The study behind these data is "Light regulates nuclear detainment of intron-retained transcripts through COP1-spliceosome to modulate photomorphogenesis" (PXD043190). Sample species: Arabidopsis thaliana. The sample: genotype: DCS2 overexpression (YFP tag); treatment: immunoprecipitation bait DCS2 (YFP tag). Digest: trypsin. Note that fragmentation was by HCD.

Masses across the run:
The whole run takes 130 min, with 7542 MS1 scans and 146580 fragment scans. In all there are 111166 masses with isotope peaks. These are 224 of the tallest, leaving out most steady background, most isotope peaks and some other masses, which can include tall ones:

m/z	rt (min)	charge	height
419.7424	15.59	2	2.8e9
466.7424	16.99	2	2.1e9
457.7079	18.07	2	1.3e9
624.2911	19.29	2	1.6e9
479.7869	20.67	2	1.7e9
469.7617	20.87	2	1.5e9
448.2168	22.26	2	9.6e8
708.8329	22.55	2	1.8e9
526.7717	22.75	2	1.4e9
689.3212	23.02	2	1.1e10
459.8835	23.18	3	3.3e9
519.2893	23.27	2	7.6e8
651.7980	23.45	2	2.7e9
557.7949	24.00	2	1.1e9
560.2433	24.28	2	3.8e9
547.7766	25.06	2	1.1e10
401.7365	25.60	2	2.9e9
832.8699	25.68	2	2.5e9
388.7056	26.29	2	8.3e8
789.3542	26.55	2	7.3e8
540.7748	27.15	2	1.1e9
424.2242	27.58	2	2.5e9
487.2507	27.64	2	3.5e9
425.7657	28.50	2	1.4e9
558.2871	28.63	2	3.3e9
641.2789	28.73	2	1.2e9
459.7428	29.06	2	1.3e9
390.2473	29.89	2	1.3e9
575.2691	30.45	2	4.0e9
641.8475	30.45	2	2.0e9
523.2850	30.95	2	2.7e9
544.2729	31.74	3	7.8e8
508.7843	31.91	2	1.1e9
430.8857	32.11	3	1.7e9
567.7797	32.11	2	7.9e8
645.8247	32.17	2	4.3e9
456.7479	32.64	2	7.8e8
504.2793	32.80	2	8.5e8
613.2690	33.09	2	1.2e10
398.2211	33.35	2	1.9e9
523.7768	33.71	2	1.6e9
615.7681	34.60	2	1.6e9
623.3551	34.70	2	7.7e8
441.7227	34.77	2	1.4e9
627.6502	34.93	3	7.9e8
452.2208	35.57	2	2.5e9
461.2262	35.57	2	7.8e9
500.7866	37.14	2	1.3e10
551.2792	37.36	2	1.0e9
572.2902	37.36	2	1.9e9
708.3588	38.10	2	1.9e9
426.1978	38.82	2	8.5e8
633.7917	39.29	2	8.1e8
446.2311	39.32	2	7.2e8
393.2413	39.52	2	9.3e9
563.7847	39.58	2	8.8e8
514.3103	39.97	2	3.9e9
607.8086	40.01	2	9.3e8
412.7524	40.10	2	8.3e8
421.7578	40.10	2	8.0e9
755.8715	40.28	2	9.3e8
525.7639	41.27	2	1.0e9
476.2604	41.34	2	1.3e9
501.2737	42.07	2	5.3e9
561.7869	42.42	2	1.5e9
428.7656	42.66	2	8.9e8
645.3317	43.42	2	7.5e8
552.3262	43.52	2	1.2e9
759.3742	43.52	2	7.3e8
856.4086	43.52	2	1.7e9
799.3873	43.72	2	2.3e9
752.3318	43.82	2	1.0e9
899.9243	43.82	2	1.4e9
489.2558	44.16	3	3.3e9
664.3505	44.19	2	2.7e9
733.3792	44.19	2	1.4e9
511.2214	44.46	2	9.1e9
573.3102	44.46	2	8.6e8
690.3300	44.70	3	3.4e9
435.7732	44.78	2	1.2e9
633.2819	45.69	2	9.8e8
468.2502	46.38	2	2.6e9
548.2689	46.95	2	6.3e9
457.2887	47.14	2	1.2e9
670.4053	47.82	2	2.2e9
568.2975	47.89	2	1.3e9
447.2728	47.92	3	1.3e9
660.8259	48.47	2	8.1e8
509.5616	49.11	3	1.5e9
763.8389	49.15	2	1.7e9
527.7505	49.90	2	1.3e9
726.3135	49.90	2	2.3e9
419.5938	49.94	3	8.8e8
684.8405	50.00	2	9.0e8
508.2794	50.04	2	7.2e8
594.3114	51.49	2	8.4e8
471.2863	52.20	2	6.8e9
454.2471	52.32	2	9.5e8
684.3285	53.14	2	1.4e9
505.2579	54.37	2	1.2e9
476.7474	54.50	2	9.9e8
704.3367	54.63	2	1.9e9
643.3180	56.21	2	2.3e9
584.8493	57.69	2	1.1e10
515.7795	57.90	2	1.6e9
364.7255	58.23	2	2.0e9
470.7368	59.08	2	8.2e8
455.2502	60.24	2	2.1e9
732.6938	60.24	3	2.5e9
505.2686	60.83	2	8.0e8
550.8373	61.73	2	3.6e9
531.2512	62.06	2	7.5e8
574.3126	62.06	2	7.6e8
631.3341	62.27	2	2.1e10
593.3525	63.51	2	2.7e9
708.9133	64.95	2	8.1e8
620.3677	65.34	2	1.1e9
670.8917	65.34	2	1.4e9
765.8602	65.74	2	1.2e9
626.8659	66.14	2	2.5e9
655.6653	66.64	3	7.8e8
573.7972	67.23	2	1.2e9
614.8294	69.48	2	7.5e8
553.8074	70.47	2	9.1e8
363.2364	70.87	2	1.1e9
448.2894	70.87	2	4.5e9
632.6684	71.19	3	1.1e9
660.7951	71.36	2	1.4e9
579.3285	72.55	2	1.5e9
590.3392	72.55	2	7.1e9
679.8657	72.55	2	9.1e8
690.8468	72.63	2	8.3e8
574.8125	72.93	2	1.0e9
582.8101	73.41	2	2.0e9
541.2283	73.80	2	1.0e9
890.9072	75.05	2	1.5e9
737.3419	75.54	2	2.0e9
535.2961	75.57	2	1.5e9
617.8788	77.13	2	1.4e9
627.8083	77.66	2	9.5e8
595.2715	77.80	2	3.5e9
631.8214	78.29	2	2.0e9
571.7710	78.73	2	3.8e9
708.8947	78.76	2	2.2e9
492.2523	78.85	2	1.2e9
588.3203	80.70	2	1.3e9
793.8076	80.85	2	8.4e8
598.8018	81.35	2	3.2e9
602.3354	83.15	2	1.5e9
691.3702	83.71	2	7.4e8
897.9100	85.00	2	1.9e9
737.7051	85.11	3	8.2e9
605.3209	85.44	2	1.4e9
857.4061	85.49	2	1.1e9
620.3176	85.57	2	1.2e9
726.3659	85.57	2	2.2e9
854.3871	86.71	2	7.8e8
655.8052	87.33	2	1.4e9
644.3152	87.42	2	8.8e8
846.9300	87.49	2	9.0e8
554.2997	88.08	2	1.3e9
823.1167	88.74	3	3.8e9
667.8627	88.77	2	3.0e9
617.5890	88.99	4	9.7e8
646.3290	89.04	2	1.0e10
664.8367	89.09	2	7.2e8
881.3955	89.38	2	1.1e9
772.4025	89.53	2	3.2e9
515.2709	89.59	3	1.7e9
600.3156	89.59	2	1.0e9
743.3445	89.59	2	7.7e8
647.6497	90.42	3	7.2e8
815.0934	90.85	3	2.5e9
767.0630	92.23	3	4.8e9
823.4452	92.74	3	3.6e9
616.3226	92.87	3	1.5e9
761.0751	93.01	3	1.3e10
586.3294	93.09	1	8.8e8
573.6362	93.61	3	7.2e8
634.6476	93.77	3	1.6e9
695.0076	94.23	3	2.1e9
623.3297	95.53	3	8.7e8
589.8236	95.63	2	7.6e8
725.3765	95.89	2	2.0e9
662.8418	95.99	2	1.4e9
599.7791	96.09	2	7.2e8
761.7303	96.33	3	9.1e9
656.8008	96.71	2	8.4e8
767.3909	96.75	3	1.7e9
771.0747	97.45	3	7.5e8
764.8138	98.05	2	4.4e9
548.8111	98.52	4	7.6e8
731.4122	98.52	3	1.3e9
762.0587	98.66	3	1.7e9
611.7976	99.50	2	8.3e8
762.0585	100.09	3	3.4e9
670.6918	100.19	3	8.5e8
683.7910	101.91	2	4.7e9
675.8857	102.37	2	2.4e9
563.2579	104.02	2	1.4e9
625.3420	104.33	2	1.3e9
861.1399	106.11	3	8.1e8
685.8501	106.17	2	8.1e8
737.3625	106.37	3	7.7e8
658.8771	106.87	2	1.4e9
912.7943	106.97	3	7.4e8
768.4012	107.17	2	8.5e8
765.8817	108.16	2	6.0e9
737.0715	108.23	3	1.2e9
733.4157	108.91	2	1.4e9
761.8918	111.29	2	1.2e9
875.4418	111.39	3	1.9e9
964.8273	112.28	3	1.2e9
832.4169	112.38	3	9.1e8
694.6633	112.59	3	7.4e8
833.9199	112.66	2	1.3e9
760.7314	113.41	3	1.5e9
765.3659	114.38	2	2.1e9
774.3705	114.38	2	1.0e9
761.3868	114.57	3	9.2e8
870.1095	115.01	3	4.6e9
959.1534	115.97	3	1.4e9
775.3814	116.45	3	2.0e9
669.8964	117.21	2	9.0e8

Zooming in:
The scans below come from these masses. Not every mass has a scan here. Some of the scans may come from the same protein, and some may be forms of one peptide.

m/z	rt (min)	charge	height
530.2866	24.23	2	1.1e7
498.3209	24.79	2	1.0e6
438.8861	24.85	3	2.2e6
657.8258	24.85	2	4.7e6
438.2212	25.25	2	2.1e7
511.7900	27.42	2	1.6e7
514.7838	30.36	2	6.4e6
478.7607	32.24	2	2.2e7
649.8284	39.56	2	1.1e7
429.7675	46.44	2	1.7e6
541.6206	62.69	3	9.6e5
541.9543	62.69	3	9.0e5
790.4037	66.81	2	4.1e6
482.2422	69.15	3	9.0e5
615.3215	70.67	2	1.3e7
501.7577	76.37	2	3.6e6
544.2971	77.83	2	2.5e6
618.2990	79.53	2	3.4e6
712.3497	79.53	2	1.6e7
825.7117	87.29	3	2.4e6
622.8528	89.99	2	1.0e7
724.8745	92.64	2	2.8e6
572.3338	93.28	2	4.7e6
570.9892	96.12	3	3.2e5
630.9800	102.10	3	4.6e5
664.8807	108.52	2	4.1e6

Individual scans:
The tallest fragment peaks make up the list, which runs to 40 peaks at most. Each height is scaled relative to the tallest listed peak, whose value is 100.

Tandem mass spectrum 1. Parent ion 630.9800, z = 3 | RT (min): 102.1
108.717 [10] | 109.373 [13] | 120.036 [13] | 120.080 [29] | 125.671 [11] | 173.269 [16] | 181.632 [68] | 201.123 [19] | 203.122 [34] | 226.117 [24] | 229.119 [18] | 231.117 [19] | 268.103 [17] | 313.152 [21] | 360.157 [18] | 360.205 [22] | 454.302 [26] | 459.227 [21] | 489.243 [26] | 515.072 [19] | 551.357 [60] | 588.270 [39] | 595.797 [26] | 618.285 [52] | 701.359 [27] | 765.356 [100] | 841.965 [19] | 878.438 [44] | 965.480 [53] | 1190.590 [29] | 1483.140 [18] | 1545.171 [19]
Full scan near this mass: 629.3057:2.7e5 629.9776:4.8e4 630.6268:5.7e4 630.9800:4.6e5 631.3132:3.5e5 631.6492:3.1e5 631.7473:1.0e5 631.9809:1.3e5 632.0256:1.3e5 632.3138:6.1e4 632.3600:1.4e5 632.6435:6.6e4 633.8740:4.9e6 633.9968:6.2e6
Peak identities: y_3 +QGR 360.205, y_4 +E 489.243, y_5 +E 618.285, y_6 +F 765.356, y_7 +L 878.438, y_8 +S 965.480, y_10 +PQ 1190.590, y_10++ 595.797, b_2 +MV 231.117, b_3 +E 360.157, b_4 +V 459.227, b_5 +E 588.270, b_6 +I 701.359, a_2 203.122, internal SL 201.123, internal VE 229.119, internal PQS 313.152, immonium F 120.080
ID: MVEVEIPQSLFEEQGR
Reliability: 0.99
From: Trigger factor-like protein TIG, Chloroplastic (TIG, Q8S9L5)

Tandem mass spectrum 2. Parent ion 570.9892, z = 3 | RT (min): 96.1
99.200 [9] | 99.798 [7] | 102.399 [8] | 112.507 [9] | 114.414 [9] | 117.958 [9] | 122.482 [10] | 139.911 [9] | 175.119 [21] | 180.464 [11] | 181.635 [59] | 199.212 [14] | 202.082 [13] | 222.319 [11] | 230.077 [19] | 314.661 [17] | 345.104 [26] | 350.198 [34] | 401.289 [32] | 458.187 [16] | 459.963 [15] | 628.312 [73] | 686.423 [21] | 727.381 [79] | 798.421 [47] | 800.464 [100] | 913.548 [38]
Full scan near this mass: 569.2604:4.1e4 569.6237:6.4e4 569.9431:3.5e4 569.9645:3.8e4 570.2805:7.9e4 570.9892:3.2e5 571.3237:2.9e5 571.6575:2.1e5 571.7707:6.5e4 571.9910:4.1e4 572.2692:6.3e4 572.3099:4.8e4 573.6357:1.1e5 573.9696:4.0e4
Peak identities: y_1 +R 175.119, y_3 +LL 401.289, y_6 +DGI 686.423, y_7 +N 800.464, y_8 +I 913.548, b_6 628.312, b_7 +V 727.381, b_8 +A 798.421, internal ND-CO 202.082, internal ND 230.077
ID: VPQVGM[Oxidation]VAINDGILLR
Reliability: 0.90
From: Farnesyl pyrophosphate synthase 1, mitochondrial (FPS1, Q09152)

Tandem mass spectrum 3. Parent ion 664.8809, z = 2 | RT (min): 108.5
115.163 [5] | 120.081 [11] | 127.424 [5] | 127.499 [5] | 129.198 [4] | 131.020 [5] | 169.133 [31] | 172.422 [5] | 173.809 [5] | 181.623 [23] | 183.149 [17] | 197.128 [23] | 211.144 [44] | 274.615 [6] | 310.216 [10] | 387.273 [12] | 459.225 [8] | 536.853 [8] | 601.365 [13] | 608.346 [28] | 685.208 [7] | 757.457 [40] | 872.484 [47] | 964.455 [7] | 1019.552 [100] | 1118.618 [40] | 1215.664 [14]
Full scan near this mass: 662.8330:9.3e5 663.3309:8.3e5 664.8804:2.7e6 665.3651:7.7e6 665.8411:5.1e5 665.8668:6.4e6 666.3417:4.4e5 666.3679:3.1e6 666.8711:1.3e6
Peak identities: y_3 +LVR 387.273, y_5 +VD 601.365, y_7 +GV 757.457, y_8 +D 872.484, y_9 +F 1019.552, y_10 +V 1118.618, y_11 +P 1215.664, y_11++ 608.346, b_2 +LP 211.144, b_3 +V 310.216, a_2 183.149, internal PV-CO 169.133, internal PV 197.128, internal PVFD 459.225, immonium F 120.081
ID: LPVFDGVVDLVR
Reliability: 0.99
From: Probable methyltransferase At1g29790 (CLSC5, Q8RWB7)

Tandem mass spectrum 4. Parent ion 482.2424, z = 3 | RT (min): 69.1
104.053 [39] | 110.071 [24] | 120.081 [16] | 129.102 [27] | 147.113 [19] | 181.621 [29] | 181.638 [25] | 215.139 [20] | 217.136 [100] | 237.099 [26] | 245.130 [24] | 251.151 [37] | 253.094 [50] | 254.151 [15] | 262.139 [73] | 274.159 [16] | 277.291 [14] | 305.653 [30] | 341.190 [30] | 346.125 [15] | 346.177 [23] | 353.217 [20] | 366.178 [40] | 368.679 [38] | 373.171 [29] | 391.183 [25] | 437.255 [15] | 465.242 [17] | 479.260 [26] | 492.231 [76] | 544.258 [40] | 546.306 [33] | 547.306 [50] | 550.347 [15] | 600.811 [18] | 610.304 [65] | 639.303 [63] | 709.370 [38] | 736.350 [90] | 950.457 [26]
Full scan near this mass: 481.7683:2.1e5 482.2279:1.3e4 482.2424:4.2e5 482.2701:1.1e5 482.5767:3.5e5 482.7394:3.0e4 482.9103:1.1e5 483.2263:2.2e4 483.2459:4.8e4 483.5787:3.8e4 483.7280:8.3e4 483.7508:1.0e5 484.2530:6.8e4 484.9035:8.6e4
Peak identities: y_1 +K 147.113, y_2 +D 262.139, y_3 +E 391.183, y_4 +T 492.231, y_5 +F 639.303, y_6 +P 736.350, y_6++ 368.679, y_8 +DV 950.457, y_9++ +H 544.258, b_2 +MI 245.130, b_5 +LHD 610.304, b_5++ 305.653, b_6 +V 709.370, y_1-H2O 129.102, y_3-H2O 373.171, a_2 217.136, internal LH 251.151, internal HD 253.094, internal TED 346.125, internal PFT 346.177, internal LHD 366.178, internal ILHD 479.260, immonium M 104.053, immonium H 110.071, immonium F 120.081
ID: MILHDVPFTEDK
Reliability: 0.99
From: 4-hydroxy-3-methylbut-2-en-1-yl diphosphate synthase (ferredoxin), chloroplastic (ISPG, F4K0E8)

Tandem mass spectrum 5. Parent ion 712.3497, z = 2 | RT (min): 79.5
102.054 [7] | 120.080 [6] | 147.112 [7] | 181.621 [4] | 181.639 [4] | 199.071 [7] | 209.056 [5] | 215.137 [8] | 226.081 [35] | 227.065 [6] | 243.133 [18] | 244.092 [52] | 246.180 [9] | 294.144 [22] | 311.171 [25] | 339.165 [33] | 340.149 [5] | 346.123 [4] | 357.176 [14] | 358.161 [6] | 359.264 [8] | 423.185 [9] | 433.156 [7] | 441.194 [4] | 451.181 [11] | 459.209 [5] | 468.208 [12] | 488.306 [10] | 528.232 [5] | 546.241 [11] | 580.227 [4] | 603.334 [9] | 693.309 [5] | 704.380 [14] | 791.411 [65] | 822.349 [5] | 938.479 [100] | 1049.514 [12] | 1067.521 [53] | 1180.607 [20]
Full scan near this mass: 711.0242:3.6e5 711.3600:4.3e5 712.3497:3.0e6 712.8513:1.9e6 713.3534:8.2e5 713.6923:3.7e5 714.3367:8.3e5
Peak identities: y_1 +K 147.112, y_2 +V 246.180, y_3 +L 359.264, y_4 +E 488.306, y_5 +D 603.334, y_6 +T 704.380, y_7 +S 791.411, y_8 +F 938.479, y_9 +E 1067.521, y_10 +L 1180.607, b_2 +EN 244.092, b_3 +L 357.176, y_9-H2O 1049.514, b_2-H2O 226.081, b_2-NH3 227.065, b_3-H2O 339.165, b_3-NH3 340.149, b_4-H2O 468.208, a_1 102.054, internal LE-CO 215.137, internal LE 243.133, internal TDE 346.123, internal DEL 358.161, internal STDE 433.156, internal FSTD 451.181, internal TDEL 459.209, immonium F 120.080
ID: ENLEFSTDELVK
Reliability: 0.99
From: Trigger factor-like protein TIG, Chloroplastic (TIG, Q8S9L5)

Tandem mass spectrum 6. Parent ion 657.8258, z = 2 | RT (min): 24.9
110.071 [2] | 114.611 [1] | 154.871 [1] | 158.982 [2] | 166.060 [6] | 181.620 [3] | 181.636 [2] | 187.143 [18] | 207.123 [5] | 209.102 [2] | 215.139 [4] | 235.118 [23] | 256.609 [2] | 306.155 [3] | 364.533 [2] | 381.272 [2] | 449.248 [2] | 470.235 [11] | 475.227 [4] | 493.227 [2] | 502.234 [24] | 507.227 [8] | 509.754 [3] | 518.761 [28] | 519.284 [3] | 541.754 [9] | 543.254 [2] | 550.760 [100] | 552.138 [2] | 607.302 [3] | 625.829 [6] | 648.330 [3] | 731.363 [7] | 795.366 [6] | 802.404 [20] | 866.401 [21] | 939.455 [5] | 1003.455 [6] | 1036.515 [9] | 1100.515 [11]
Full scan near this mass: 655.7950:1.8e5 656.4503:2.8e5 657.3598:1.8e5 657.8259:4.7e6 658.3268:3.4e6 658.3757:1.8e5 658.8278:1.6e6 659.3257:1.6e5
Peak identities: y_5 519.284, y_6 +E 648.330, y_7 +M[Oxidation] 795.366, y_8 +A 866.401, y_9 +H 1003.455, y_9++ 502.234, y_10 +P 1100.515, y_10++ 550.760, y_11++ +L 607.302, b_2 +TL 215.139, b_4 +PH 449.248, y_7-CH4SO 731.363, y_8-CH4SO 802.404, y_9-CH4SO++ 470.235, y_9-H2O++ 493.227, y_10-CH4SO 1036.515, y_10-CH4SO++ 518.761, y_10-H2O++ 541.754, a_2 187.143, p-CH4SO++ 625.829, internal PH-CO 207.123, internal HA 209.102, internal PH 235.118, internal PHA 306.155, immonium H 110.071
ID: TLPHAM[Oxidation]ESVTGR
Reliability: 0.99
From: Trigger factor-like protein TIG, Chloroplastic (TIG, Q8S9L5)

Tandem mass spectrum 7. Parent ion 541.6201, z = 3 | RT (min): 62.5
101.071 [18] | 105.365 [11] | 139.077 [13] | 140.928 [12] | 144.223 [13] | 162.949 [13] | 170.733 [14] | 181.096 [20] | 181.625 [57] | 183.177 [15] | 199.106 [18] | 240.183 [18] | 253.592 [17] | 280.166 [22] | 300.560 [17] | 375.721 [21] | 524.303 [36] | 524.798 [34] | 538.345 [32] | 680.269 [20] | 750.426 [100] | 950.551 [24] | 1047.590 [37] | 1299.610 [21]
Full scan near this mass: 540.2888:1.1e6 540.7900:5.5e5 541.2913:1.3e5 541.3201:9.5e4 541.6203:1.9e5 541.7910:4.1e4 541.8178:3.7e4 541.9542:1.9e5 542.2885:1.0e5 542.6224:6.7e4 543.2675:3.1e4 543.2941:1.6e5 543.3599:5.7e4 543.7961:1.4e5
Peak identities: y_4 538.345, y_6 +PD 750.426, y_6++ 375.721, y_8 +TV 950.551, y_9 +P 1047.590, y_9++ 524.303, immonium Q 101.071
ID: SSQSSVPTVPDHLLR
Reliability: 0.90
From: Probable methyltransferase At1g29790 (CLSC5, Q8RWB7)

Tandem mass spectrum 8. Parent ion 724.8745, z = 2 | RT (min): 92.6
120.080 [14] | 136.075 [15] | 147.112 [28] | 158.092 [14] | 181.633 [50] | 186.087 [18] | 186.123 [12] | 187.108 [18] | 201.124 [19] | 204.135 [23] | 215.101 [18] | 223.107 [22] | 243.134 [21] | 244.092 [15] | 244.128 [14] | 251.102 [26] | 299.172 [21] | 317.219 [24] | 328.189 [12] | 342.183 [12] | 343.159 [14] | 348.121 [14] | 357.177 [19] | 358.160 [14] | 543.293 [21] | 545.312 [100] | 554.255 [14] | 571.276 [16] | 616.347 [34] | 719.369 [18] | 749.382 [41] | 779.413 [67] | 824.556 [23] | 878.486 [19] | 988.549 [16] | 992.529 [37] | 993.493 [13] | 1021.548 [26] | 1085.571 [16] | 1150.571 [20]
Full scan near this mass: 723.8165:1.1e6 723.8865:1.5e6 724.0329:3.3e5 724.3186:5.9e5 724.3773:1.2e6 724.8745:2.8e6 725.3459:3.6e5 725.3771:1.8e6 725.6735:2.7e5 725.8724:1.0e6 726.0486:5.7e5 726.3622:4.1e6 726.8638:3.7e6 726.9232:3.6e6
Peak identities: y_1 +K 147.112, y_2 +G 204.135, y_3 +I 317.219, y_5 +PM 545.312, y_6 +A 616.347, y_7 +Y 779.413, y_8 +V 878.486, y_9 +N 992.529, b_2 +VD 215.101, b_3 +L 328.189, b_5 +EN 571.276, y_2-H2O 186.123, b_5-NH3 554.255, a_2 187.108, internal LE 243.134, internal EN 244.092, internal PMI 342.183, internal LEN 357.177, internal DLE 358.160, immonium Y 136.075
ID: VDLENVYAPMIGK
Reliability: 0.99
From: Probable methyltransferase At1g29790 (CLSC5, Q8RWB7)

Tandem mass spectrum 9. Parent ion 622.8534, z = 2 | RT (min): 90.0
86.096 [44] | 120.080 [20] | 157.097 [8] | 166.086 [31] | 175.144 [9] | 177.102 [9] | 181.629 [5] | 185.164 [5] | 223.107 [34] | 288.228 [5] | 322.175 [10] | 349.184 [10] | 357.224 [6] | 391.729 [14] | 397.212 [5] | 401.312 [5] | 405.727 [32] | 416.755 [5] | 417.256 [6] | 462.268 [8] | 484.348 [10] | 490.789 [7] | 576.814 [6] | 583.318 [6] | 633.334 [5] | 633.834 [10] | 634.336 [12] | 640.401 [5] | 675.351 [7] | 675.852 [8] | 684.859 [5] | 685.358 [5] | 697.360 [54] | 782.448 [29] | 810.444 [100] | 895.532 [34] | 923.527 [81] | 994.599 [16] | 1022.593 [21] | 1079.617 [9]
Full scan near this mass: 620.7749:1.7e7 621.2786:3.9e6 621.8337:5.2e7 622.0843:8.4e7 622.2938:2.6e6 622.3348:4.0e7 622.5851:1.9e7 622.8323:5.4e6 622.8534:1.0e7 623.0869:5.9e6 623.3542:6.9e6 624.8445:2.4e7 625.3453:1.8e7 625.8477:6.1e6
Peak identities: y_1 +F 166.086, y_2 +G 223.107, y_3 +V 322.175, b_3 +TRV 357.224, b_5 +PE 583.318, b_6 +N 697.360, b_6++ 349.184, b_7 +I 810.444, b_7++ 405.727, b_8 +I 923.527, b_8++ 462.268, b_9 +V 1022.593, b_10 +G 1079.617, b_7-NH3++ 397.212, a_7 782.448, a_8 895.532, a_9 994.599, internal VG 157.097, immonium L/I 86.096, immonium F 120.080
ID: TRVPENIIVGF
Reliability: 0.99
From: Trigger factor-like protein TIG, Chloroplastic (TIG, Q8S9L5)

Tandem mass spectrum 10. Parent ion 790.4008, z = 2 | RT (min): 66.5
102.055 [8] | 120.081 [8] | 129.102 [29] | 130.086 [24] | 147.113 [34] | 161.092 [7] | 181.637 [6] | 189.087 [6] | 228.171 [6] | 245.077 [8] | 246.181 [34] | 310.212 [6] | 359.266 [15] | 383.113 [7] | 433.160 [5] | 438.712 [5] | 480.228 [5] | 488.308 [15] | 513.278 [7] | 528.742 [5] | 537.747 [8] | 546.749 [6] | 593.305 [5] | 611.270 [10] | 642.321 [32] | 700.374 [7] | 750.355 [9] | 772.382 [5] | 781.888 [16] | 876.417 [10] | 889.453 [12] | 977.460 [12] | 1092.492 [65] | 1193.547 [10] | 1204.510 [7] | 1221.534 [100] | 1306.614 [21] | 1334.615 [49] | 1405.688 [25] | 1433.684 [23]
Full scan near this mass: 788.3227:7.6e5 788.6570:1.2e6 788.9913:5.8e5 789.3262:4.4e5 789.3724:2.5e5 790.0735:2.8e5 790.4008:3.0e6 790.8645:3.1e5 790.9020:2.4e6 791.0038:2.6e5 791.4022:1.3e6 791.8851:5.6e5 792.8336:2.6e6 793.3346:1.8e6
Against scan 5, the neutral mass is about 156.10 Da heavier. Recurring here: scan 5's y_1, y_2, y_3 and y_4. Shifted by that mass: that scan's b_3 to 513.278 (b_4 here).
Peak identities: y_1 +K 147.113, y_2 +V 246.181, y_3 +L 359.266, y_4 +E 488.308, b_4 513.278, b_5 +E 642.321, b_7 +FS 876.417, b_7++ 438.712, b_8 +T 977.460, b_9 +D 1092.492, b_9++ 546.749, b_10 +E 1221.534, b_10++ 611.270, b_11 +L 1334.615, b_12 +V 1433.684, y_1-H2O 129.102, y_1-NH3 130.086, y_2-H2O 228.171, y_12-H2O 1405.688, b_8-H2O++ 480.228, b_9-H2O++ 537.747, b_10-NH3 1204.510, a_10 1193.547, p-NH3++ 781.888, internal ST-CO 161.092, internal ST 189.087, internal DE 245.077, immonium E 102.055, immonium F 120.081
ID: RENLEFSTDELVK
Reliability: 0.99
From: Trigger factor-like protein TIG, Chloroplastic (TIG, Q8S9L5)

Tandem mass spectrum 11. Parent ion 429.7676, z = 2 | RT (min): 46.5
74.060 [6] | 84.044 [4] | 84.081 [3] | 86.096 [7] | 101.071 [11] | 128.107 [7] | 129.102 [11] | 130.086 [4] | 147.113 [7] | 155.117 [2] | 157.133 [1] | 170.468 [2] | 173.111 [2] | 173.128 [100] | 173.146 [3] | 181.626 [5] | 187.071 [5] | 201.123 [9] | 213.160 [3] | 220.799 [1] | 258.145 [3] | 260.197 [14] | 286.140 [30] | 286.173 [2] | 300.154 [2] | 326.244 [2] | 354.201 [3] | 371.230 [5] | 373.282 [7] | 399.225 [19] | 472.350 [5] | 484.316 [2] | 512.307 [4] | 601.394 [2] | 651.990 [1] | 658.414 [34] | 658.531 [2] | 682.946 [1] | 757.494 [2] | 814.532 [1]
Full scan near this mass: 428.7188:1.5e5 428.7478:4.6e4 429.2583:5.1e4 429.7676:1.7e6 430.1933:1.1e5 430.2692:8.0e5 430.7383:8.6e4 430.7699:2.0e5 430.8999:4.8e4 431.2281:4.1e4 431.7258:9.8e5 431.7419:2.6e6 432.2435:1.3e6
Peak identities: y_1 +K 147.113, y_2 +L 260.197, y_3 +L 373.282, y_4 +V 472.350, y_5 +E 601.394, y_6 +G 658.414, b_2 +TV 201.123, b_3 +G 258.145, y_1-H2O 129.102, y_1-NH3 130.086, a_1 74.060, a_2 173.128, internal GE 187.071, internal VL 213.160, internal VGE 286.140, internal VLL 326.244, internal GEVL 399.225, immonium E-H2O 84.044, immonium K-NH3 84.081, immonium L/I 86.096
ID: TVGEVLLK
Reliability: 0.99
From: ABC transporter G family member 34 (ABCG34, Q7PC87) (or a close relative)

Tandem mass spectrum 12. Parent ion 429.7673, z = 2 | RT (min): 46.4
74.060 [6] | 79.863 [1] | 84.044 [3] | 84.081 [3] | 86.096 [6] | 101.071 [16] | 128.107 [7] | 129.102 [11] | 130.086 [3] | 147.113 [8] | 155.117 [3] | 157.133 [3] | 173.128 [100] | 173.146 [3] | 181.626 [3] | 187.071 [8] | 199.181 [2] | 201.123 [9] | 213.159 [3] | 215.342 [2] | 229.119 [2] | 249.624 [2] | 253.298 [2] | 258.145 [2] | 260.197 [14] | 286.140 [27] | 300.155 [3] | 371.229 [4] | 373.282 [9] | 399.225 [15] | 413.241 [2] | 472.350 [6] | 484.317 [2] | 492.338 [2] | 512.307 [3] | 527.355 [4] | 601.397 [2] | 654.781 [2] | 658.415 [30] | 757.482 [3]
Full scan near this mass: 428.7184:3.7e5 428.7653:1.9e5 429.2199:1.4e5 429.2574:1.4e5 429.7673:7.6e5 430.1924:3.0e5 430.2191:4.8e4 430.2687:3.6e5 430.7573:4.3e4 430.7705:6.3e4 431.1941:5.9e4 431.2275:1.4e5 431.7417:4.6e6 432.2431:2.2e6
The same precursor as scan 11 and at about the same time. The peaks in common include scan 11's b_2, b_3, y_1, y_2, y_3, y_4, y_5 and y_6.
Peak identities: y_1 +K 147.113, y_2 +L 260.197, y_3 +L 373.282, y_4 +V 472.350, y_5 +E 601.397, y_6 +G 658.415, y_7 +V 757.482, b_2 +TV 201.123, b_3 +G 258.145, y_1-H2O 129.102, y_1-NH3 130.086, a_1 74.060, a_2 173.128, internal GE 187.071, internal VL 213.159, internal EV 229.119, internal VGE 286.140, internal GEVL 399.225, immonium E-H2O 84.044, immonium K-NH3 84.081, immonium L/I 86.096
ID: TVGEVLLK
Reliability: 0.99
From: ABC transporter G family member 34 (ABCG34, Q7PC87) (or a close relative)

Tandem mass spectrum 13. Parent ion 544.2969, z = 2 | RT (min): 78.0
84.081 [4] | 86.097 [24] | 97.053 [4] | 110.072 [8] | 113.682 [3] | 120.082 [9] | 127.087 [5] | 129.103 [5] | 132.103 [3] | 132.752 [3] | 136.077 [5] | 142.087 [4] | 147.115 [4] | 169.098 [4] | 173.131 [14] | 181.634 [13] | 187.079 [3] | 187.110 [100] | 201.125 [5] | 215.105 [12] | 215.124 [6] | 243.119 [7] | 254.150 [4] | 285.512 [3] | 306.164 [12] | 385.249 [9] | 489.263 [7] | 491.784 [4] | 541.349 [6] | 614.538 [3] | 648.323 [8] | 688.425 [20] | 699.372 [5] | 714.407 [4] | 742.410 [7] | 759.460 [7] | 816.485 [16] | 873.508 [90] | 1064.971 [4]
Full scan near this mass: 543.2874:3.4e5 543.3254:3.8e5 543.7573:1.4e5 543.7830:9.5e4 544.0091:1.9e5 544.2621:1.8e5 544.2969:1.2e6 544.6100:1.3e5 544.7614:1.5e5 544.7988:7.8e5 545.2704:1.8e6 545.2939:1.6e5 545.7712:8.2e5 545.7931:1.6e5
Peak identities: y_1 +L 132.103, y_4 +PGV 385.249, y_5 +R 541.349, y_6 +F 688.425, y_7 +A 759.460, y_8 +G 816.485, y_9 +G 873.508, b_2 +DV 215.105, a_2 187.110, immonium L/I 86.097, immonium F 120.082
ID: DVGGAFRPGVL
Reliability: 0.99
From: ABC transporter G family member 34 (ABCG34, Q7PC87)

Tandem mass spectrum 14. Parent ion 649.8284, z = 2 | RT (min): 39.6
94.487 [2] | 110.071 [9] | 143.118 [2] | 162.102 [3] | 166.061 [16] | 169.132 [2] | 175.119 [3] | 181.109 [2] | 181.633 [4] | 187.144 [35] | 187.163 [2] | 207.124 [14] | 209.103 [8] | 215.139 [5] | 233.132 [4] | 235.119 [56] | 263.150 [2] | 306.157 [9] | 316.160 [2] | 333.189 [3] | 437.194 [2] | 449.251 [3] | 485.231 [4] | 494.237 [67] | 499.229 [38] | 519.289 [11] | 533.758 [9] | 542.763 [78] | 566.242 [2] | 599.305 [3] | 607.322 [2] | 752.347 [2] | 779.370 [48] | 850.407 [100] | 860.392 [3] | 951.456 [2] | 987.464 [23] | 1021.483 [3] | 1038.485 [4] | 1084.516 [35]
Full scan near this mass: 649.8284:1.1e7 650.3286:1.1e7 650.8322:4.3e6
Relative to scan 6, the neutral mass is about 15.99 Da lighter. The peaks in common include scan 6's b_2, b_4 and y_5. Moved by the same mass, divided by the ion's charge: scan 6's y_7 to 779.370, y_8 to 850.407, y_9 to 987.464, y_9++ to 494.237, y_10 to 1084.516.
Peak identities: y_1 +R 175.119, y_3 +TG 333.189, y_5 +SV 519.289, y_7 +ME 779.370, y_8 +A 850.407, y_9 +H 987.464, y_9++ 494.237, y_10 +P 1084.516, y_10++ 542.763, y_11++ +L 599.305, b_2 +TL 215.139, b_4 +PH 449.251, y_3-NH3 316.160, y_9-H2O++ 485.231, y_10-H2O++ 533.758, a_2 187.144, internal HA-CO 181.109, internal PH-CO 207.124, internal HA 209.103, internal PH 235.119, internal PHA 306.157, internal PHAM 437.194, internal PHAME 566.242, immonium H 110.071
ID: TLPHAMESVTGR
Reliability: 0.99
From: Trigger factor-like protein TIG, Chloroplastic (TIG, Q8S9L5)

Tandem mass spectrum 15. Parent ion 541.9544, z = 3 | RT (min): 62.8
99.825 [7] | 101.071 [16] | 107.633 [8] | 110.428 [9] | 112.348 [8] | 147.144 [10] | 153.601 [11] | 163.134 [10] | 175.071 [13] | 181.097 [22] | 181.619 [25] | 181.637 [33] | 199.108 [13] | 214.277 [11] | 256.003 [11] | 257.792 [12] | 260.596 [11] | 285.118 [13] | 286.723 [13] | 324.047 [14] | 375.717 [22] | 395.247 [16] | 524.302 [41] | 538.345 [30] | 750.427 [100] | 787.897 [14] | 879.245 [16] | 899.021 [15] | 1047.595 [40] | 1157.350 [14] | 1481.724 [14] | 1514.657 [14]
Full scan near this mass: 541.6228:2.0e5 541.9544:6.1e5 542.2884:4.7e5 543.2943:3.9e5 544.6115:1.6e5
Peak identities: y_4 538.345, y_6 +PD 750.427, y_6++ 375.717, y_9 +PTV 1047.595, y_9++ 524.302, b_2 +SS 175.071, b_3-H2O 285.118, internal PT-H2O 181.097, internal PT 199.108, immonium Q 101.071
ID: SSQSSVPTVPDHLLR as its M+1 isotope
Reliability: 0.90
From: Probable methyltransferase At1g29790 (CLSC5, Q8RWB7)

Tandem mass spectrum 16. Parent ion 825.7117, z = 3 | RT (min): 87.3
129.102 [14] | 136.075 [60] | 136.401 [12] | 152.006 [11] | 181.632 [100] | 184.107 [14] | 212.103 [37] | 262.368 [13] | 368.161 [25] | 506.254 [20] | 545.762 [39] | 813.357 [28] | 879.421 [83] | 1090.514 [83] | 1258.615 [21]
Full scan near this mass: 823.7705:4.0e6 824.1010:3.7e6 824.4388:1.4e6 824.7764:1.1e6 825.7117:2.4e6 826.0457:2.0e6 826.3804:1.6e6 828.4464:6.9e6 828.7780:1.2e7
Peak identities: y_5 506.254, y_8 +PEF 879.421, y_10 +PN 1090.514, y_10++ 545.762, y_12 +PA 1258.615, b_3 +FGY 368.161, b_8 813.357, y_1-H2O 129.102, internal PN-CO 184.107, internal PN 212.103, immonium Y 136.075
ID: FGYYPGGAPGSYPAPNPEFSTGNK
Reliability: 0.90
From: Auxin efflux carrier component 7 (PIN7, Q940Y5)

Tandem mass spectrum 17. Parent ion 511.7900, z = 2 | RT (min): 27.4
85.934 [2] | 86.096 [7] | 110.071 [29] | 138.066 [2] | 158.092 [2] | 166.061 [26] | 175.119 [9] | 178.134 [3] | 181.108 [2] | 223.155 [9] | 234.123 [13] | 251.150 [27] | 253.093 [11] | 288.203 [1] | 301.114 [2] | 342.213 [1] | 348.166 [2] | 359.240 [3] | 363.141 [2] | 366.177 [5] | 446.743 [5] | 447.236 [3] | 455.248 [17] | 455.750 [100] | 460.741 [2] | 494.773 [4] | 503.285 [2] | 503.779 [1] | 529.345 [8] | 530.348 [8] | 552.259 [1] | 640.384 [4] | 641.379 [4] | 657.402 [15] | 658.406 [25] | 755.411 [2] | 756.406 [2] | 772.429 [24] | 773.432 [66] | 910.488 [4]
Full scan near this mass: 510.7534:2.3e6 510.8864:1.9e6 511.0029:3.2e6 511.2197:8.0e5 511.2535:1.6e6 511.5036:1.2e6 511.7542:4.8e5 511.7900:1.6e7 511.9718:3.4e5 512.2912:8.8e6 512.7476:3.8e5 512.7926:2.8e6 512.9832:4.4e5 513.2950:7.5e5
Peak identities: y_1 +R 175.119, y_2 +L 288.203, y_3 +A 359.240, y_5 +GI 529.345, y_6 +Q 657.402, y_7 +D 772.429, y_8++ +H 455.248, b_2 +IH 251.150, b_3 +D 366.177, y_1-NH3 158.092, y_3-NH3 342.213, y_7-NH3 755.411, b_3-H2O 348.166, a_2 223.155, internal DQG 301.114, immonium L/I 86.096, immonium H 110.071
ID: IHDQGIALR
Reliability: 0.99
From: 2-Cys peroxiredoxin BAS1, chloroplastic (BAS1, Q96291)

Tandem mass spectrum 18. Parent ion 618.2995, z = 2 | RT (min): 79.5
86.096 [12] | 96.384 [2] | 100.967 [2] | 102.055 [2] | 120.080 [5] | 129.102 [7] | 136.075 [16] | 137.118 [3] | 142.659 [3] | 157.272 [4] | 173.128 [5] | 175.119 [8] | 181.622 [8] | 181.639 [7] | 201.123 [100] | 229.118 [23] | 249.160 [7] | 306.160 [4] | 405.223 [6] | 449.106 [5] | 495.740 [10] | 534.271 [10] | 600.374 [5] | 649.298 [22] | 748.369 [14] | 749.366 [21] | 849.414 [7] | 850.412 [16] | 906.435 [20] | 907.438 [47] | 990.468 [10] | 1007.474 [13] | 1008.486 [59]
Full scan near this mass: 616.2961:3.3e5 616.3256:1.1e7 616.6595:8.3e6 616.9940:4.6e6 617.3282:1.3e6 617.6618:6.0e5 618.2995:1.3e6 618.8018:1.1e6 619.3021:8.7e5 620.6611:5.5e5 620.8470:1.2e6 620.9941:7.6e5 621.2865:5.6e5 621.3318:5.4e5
Peak identities: y_1 +R 175.119, y_2 +M 306.160, y_4 +EV 534.271, y_5 +D 649.298, y_6 +V 748.369, y_7 +T 849.414, y_8 +G 906.435, y_9 +T 1007.474, b_2 +DI 229.118, a_2 201.123, immonium L/I 86.096, immonium E 102.055
ID: DITGTVDEVMR
Reliability: 0.99
From: 4-hydroxy-3-methylbut-2-en-1-yl diphosphate synthase (ferredoxin), chloroplastic (ISPG, F4K0E8)

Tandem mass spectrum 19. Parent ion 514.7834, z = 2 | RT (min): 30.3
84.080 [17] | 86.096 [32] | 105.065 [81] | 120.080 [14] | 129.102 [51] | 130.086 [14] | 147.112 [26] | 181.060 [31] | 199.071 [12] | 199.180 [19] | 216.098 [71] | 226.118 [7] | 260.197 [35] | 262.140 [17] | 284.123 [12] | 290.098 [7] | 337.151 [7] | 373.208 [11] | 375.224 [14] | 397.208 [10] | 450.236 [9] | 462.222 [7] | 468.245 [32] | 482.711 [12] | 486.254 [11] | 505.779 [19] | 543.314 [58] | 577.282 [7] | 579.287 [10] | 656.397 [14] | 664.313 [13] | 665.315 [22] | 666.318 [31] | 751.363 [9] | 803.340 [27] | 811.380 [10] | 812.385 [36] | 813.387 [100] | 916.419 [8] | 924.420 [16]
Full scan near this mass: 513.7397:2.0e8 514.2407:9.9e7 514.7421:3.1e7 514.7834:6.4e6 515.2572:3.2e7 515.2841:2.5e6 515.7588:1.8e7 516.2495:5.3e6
Peak identities: y_1 +K 147.112, y_2 +L 260.197, y_3 +D 375.224, y_5 +PA 543.314, y_6 +L 656.397, b_4 486.254, y_1-H2O 129.102, y_1-NH3 130.086, b_4-H2O 468.245, b_7-H2O 751.363, p-H2O++ 505.779, internal PAD 284.123, internal LPAD 397.208, immonium K-NH3 84.080, immonium L/I 86.096
ID: EDKLPADLK
Reliability: 0.99
From: Trigger factor-like protein TIG, Chloroplastic (TIG, Q8S9L5)

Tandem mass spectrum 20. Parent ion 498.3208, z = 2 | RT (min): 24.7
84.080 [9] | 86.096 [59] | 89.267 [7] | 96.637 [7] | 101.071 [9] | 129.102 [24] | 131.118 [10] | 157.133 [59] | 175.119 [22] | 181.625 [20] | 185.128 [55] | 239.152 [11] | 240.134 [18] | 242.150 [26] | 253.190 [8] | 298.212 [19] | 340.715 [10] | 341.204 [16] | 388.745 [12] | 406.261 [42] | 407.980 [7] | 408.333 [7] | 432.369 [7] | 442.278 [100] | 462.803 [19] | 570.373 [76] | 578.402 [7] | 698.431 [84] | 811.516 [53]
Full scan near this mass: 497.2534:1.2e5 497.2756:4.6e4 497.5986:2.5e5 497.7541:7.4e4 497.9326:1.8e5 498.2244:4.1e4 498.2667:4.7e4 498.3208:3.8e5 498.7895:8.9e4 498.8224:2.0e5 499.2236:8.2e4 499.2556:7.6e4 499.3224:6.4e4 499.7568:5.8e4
Peak identities: y_1 +R 175.119, y_4 +PVA 442.278, y_5 +K 570.373, y_6 +Q 698.431, y_7 +L 811.516, y_7++ 406.261, y_8++ +L 462.803, b_2 +AL 185.128, b_3 +L 298.212, y_6-NH3++ 341.204, a_2 157.133, internal LQ 242.150, immonium K-NH3 84.080, immonium L/I 86.096, immonium Q 101.071
ID: ALLQKPVAR
Reliability: 0.99
From: Probable methyltransferase At1g29790 (CLSC5, Q8RWB7)

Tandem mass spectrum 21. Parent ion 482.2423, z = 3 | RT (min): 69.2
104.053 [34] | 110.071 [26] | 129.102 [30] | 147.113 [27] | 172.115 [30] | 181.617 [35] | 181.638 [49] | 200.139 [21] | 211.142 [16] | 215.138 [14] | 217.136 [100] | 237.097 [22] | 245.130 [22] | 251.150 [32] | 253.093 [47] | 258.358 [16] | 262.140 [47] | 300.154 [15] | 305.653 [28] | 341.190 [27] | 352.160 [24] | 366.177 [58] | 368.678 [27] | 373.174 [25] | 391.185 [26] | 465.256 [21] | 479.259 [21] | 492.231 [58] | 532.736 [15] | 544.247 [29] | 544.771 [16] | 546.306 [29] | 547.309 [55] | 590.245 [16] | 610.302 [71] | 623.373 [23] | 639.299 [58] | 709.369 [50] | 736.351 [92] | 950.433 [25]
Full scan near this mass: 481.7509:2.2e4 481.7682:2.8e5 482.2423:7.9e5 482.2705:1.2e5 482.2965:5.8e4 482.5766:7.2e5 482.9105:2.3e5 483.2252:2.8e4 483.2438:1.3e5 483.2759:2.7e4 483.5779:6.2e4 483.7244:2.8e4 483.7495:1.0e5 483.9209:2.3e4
The same precursor as scan 4 and at about the same time. Recurring here: that scan's y_1, y_2, y_3, y_4, y_5, y_6, y_6++ and y_9++.
Peak identities: y_1 +K 147.113, y_2 +D 262.140, y_3 +E 391.185, y_4 +T 492.231, y_5 +F 639.299, y_6 +P 736.351, y_6++ 368.678, y_8 +DV 950.433, y_9++ +H 544.247, b_2 +MI 245.130, b_5 +LHD 610.302, b_5++ 305.653, b_6 +V 709.369, y_1-H2O 129.102, y_3-H2O 373.174, a_2 217.136, internal LH 251.150, internal HD 253.093, internal HDV 352.160, internal LHD 366.177, internal ILHD 479.259, internal PFTED 590.245, immonium M 104.053, immonium H 110.071
ID: MILHDVPFTEDK
Reliability: 0.99
From: 4-hydroxy-3-methylbut-2-en-1-yl diphosphate synthase (ferredoxin), chloroplastic (ISPG, F4K0E8)

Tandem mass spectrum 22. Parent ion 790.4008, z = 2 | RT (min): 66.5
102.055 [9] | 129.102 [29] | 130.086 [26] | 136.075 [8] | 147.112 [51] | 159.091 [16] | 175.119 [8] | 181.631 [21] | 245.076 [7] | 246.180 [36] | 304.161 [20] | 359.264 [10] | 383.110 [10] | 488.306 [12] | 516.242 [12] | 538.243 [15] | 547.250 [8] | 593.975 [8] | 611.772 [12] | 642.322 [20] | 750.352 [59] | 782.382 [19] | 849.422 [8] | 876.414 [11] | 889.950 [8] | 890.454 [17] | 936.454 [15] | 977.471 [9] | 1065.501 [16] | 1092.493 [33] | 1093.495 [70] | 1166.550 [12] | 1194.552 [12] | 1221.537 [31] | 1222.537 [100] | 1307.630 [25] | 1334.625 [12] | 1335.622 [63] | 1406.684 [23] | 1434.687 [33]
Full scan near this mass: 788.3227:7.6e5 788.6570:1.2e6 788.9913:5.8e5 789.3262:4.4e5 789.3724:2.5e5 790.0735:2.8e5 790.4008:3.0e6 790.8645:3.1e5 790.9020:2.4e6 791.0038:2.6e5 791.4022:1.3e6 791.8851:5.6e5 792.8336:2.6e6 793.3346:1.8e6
Same precursor as scan 10 and at about the same time. Recurring here: scan 10's b_8, b_9, b_10, b_11, y_1, y_2, y_3 and y_4.
Peak identities: y_1 +K 147.112, y_2 +V 246.180, y_3 +L 359.264, y_4 +E 488.306, b_5 642.322, b_7 +FS 876.414, b_8 +T 977.471, b_9 +D 1092.493, b_10 +E 1221.537, b_11 +L 1334.625, y_1-H2O 129.102, y_1-NH3 130.086, y_12-NH3 1406.684, b_9-NH3++ 538.243, immonium E 102.055
ID: RENLEFSTDELVK
Reliability: 0.99
From: Trigger factor-like protein TIG, Chloroplastic (TIG, Q8S9L5)

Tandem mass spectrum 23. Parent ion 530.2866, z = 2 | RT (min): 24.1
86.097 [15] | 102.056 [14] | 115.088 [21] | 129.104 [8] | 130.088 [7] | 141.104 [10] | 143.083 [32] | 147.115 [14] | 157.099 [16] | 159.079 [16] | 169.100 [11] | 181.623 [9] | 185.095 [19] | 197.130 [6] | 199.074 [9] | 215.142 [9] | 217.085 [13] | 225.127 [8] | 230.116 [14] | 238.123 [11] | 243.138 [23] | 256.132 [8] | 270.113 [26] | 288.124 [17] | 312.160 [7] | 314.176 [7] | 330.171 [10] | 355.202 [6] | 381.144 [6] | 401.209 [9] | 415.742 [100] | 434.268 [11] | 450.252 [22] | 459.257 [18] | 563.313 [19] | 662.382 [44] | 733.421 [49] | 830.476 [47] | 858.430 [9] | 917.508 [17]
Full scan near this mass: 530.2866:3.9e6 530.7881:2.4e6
Peak identities: y_1 +K 147.115, y_4 +TSV 434.268, y_5 +E 563.313, y_6 +V 662.382, y_7 +A 733.421, y_8 +P 830.476, y_8++ 415.742, y_9 +S 917.508, y_9++ 459.257, b_2 +AA 143.083, b_3 +S 230.116, y_1-H2O 129.104, y_1-NH3 130.088, y_9-H2O++ 450.252, a_2 115.088, internal PA-CO 141.104, internal SP-CO 157.099, internal AS 159.079, internal PA 169.100, internal SP 185.095, internal ASP-H2O 238.123, internal ASP 256.132, internal VET-H2O 312.160, internal VET 330.171, internal SPAV 355.202, internal AVET 401.209, immonium E 102.056
ID: AASPAVETSVK
Reliability: 0.99
From: Trigger factor-like protein TIG, Chloroplastic (TIG, Q8S9L5)

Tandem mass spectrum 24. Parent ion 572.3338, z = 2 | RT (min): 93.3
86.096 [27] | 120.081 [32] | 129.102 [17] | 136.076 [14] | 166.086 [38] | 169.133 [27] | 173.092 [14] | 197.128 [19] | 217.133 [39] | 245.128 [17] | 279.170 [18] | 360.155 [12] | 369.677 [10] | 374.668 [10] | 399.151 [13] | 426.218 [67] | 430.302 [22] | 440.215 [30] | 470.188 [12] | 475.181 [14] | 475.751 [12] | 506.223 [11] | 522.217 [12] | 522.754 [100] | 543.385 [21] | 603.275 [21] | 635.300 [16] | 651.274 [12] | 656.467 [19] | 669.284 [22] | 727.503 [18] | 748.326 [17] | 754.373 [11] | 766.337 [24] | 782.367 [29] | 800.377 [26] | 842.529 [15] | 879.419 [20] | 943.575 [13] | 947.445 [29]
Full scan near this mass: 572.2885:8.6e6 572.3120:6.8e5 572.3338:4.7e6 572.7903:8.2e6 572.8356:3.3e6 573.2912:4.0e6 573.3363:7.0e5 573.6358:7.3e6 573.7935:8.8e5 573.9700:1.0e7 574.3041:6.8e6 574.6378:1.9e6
Peak identities: y_4 430.302, y_5 +I 543.385, y_6 +L 656.467, y_7 +A 727.503, y_8 +D 842.529, y_9 +T 943.575, y_1-H2O 129.102, b_4-H2O 399.151, b_5-H2O 470.188, a_2 173.092, immonium L/I 86.096
ID: EATDALIGLIK
Reliability: 0.99
From: 4-hydroxy-3-methylbut-2-en-1-yl diphosphate synthase (ferredoxin), chloroplastic (ISPG, F4K0E8)

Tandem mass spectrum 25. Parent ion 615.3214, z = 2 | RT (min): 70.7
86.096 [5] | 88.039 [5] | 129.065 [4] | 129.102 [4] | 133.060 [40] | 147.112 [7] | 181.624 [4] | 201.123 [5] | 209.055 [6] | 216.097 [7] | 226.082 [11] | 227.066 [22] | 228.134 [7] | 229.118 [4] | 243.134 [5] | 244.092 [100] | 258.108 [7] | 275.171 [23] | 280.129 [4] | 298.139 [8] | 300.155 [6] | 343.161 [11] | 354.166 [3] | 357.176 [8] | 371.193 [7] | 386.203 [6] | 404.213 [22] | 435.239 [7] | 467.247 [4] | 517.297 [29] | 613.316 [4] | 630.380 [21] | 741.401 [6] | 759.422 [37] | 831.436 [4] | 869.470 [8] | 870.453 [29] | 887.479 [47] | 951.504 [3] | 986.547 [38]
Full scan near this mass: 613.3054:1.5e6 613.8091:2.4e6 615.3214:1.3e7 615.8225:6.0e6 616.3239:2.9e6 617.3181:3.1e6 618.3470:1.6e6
Peak identities: y_1 +K 147.112, y_3 +GA 275.171, y_4 +E 404.213, y_5 +L 517.297, y_6 +I 630.380, y_7 +E 759.422, y_8 +Q 887.479, y_9 +V 986.547, b_2 +DQ 244.092, b_3 +V 343.161, y_1-H2O 129.102, y_2-NH3 201.123, y_4-H2O 386.203, y_8-H2O 869.470, y_8-NH3 870.453, y_8-H2O++ 435.239, b_2-H2O 226.082, b_2-NH3 227.066, a_1 88.039, a_2 216.097, internal GA 129.065, internal QV 228.134, internal EI 243.134, internal QE 258.108, internal LEG 300.155, internal VQE 357.176, internal QEI 371.193, immonium L/I 86.096
ID: DQVQEILEGAK
Reliability: 0.99
From: Trigger factor-like protein TIG, Chloroplastic (TIG, Q8S9L5)

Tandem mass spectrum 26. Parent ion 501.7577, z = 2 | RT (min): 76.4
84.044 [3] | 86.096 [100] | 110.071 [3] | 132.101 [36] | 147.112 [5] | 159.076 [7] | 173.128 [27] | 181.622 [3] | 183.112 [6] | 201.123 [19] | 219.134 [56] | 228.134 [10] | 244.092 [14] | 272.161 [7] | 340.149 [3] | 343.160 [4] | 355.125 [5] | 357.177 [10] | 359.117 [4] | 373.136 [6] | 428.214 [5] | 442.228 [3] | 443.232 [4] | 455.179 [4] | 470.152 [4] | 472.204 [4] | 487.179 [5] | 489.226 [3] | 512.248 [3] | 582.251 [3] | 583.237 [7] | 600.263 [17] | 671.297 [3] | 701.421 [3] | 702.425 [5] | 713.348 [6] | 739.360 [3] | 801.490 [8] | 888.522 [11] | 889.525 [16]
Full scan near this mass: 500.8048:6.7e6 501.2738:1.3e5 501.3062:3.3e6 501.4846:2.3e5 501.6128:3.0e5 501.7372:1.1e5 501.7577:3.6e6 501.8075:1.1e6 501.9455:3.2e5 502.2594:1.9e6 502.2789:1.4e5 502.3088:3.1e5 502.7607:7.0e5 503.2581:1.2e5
Peak identities: y_1 +L 132.101, y_2 +S 219.134, b_2 +LN 228.134, b_3 +E 357.177, b_4 +D 472.204, b_5 +Q 600.263, b_6 +L 713.348, y_2-H2O 201.123, y_3-H2O 272.161, b_3-NH3 340.149, b_4-NH3 455.179, b_5-H2O 582.251, b_5-NH3 583.237, internal AS 159.076, internal NE 244.092, internal EDQ-H2O 355.125, internal NED 359.117, internal EDQ 373.136, internal DQLA 428.214, internal NEDQ 487.179, immonium E-H2O 84.044, immonium L/I 86.096
ID: LNEDQLASL
Reliability: 0.99
From: Trigger factor-like protein TIG, Chloroplastic (TIG, Q8S9L5)

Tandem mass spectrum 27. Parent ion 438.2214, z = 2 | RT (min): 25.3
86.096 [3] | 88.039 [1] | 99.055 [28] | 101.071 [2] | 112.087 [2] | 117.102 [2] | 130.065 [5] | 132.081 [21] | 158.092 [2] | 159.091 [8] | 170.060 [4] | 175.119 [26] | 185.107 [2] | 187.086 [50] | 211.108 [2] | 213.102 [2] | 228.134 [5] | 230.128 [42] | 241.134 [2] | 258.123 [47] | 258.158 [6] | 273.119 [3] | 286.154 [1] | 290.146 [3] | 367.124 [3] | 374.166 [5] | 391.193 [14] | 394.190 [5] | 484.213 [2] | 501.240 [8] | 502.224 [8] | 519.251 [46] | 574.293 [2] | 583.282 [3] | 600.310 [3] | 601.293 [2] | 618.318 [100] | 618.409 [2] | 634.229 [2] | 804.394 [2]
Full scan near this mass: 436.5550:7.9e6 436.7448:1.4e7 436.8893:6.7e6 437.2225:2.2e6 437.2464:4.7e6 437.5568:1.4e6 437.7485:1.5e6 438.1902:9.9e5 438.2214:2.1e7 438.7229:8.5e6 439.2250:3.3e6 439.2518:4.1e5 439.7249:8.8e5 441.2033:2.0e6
Peak identities: y_1 +R 175.119, y_2 +D 290.146, y_3 +T 391.193, y_4 +Q 519.251, y_5 +V 618.318, y_6 +W 804.394, b_2 +AW 258.123, y_1-NH3 158.092, y_2-NH3 273.119, y_3-NH3 374.166, y_4-H2O 501.240, y_4-NH3 502.224, y_5-H2O 600.310, y_5-NH3 601.293, y_6-NH3++ 394.190, a_2 230.128, internal VQ 228.134, internal WV-CO 258.158, internal WV 286.154, immonium D 88.039, immonium Q 101.071, immonium R-NH3 112.087, immonium W 159.091
ID: AWVQTDR
Reliability: 0.99
From: 2-Cys peroxiredoxin BAS1, chloroplastic (BAS1, Q96291) (or a close relative)

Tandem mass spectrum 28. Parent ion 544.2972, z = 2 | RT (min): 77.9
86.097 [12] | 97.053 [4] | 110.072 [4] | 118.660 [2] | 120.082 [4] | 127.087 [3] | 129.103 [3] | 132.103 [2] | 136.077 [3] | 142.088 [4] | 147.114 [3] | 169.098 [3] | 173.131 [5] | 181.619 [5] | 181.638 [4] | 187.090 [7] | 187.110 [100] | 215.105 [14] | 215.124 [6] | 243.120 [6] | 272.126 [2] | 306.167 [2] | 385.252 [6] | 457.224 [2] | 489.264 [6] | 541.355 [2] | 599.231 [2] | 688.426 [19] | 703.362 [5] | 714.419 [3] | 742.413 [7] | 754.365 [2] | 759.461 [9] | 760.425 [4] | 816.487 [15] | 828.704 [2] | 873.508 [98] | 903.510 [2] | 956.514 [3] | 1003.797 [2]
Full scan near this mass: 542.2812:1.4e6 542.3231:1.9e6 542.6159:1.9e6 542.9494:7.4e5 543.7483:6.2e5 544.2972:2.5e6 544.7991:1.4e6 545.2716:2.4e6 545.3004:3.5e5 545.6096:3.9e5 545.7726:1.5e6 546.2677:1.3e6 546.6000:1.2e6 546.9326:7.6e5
Same precursor as scan 13 and at about the same time. Recurring here: that scan's b_2, y_1, y_4, y_5, y_6, y_7, y_8 and y_9.
Peak identities: y_1 +L 132.103, y_4 +PGV 385.252, y_5 +R 541.355, y_6 +F 688.426, y_7 +A 759.461, y_8 +G 816.487, y_9 +G 873.508, b_2 +DV 215.105, b_3 +G 272.126, b_7 703.362, b_10 +PGV 956.514, a_2 187.110, immonium L/I 86.097, immonium F 120.082
ID: DVGGAFRPGVL
Reliability: 0.99
From: ABC transporter G family member 34 (ABCG34, Q7PC87)

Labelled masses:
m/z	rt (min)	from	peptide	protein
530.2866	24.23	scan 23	AASPAVETSVK	TIG
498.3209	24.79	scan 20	ALLQKPVAR	CLSC5
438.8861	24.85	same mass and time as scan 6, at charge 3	TLPHAM[Oxidation]ESVTGR	TIG
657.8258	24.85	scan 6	TLPHAM[Oxidation]ESVTGR	TIG
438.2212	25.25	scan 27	AWVQTDR	BAS1 (or a close relative)
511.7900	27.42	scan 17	IHDQGIALR	BAS1
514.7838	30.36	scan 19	EDKLPADLK	TIG
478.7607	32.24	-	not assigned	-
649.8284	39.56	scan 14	TLPHAMESVTGR	TIG
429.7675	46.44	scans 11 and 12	TVGEVLLK	ABCG34 (or a close relative)
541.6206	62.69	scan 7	SSQSSVPTVPDHLLR	CLSC5
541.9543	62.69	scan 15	SSQSSVPTVPDHLLR as its M+1 isotope	CLSC5
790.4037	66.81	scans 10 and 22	RENLEFSTDELVK	TIG
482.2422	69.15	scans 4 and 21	MILHDVPFTEDK	ISPG
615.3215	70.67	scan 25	DQVQEILEGAK	TIG
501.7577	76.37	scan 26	LNEDQLASL	TIG
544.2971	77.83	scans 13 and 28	DVGGAFRPGVL	ABCG34
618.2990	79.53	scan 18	DITGTVDEVMR	ISPG
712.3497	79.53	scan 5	ENLEFSTDELVK	TIG
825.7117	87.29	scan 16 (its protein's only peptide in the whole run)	FGYYPGGAPGSYPAPNPEFSTGNK	PIN7 (rests on one peptide)
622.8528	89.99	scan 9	TRVPENIIVGF	TIG
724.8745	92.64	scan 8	VDLENVYAPMIGK	CLSC5
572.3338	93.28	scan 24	EATDALIGLIK	ISPG
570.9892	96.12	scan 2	VPQVGM[Oxidation]VAINDGILLR	FPS1
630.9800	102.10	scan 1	MVEVEIPQSLFEEQGR	TIG
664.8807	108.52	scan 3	LPVFDGVVDLVR	CLSC5

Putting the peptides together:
- Scans 1, 5, 6, 9, 10, 14, 19, 22, 23, 25 and 26: 9 peptides of Trigger factor-like protein TIG, Chloroplastic (TIG, Q8S9L5). These scans cover residues 78-97, 143-153, 171-182, 414-429, 445-453, 486-498 and 521-531 of its 547 residues.
- Scans 3, 7, 8, 15 and 20: 4 peptides of Probable methyltransferase At1g29790 (CLSC5, Q8RWB7). These scans cover residues 40-54, 281-292, 333-345 and 370-378 of its 378 residues.
- Scans 4, 18, 21 and 24: 3 peptides of 4-hydroxy-3-methylbut-2-en-1-yl diphosphate synthase (ferredoxin), chloroplastic (ISPG, F4K0E8). These scans cover residues 115-125, 540-551 and 718-728 of its 741 residues.
- Scans 11, 12, 13 and 28: 2 peptides of ABC transporter G family member 34 (ABCG34, Q7PC87). These scans cover residues 755-762 and 882-892 of its 1453 residues. 1 of the peptides could also come from a close relative.
- Scans 17 and 27: 2 peptides of 2-Cys peroxiredoxin BAS1, chloroplastic (BAS1, Q96291). These scans cover residues 153-159 and 187-195 of its 266 residues. 1 of the peptides could also come from a close relative.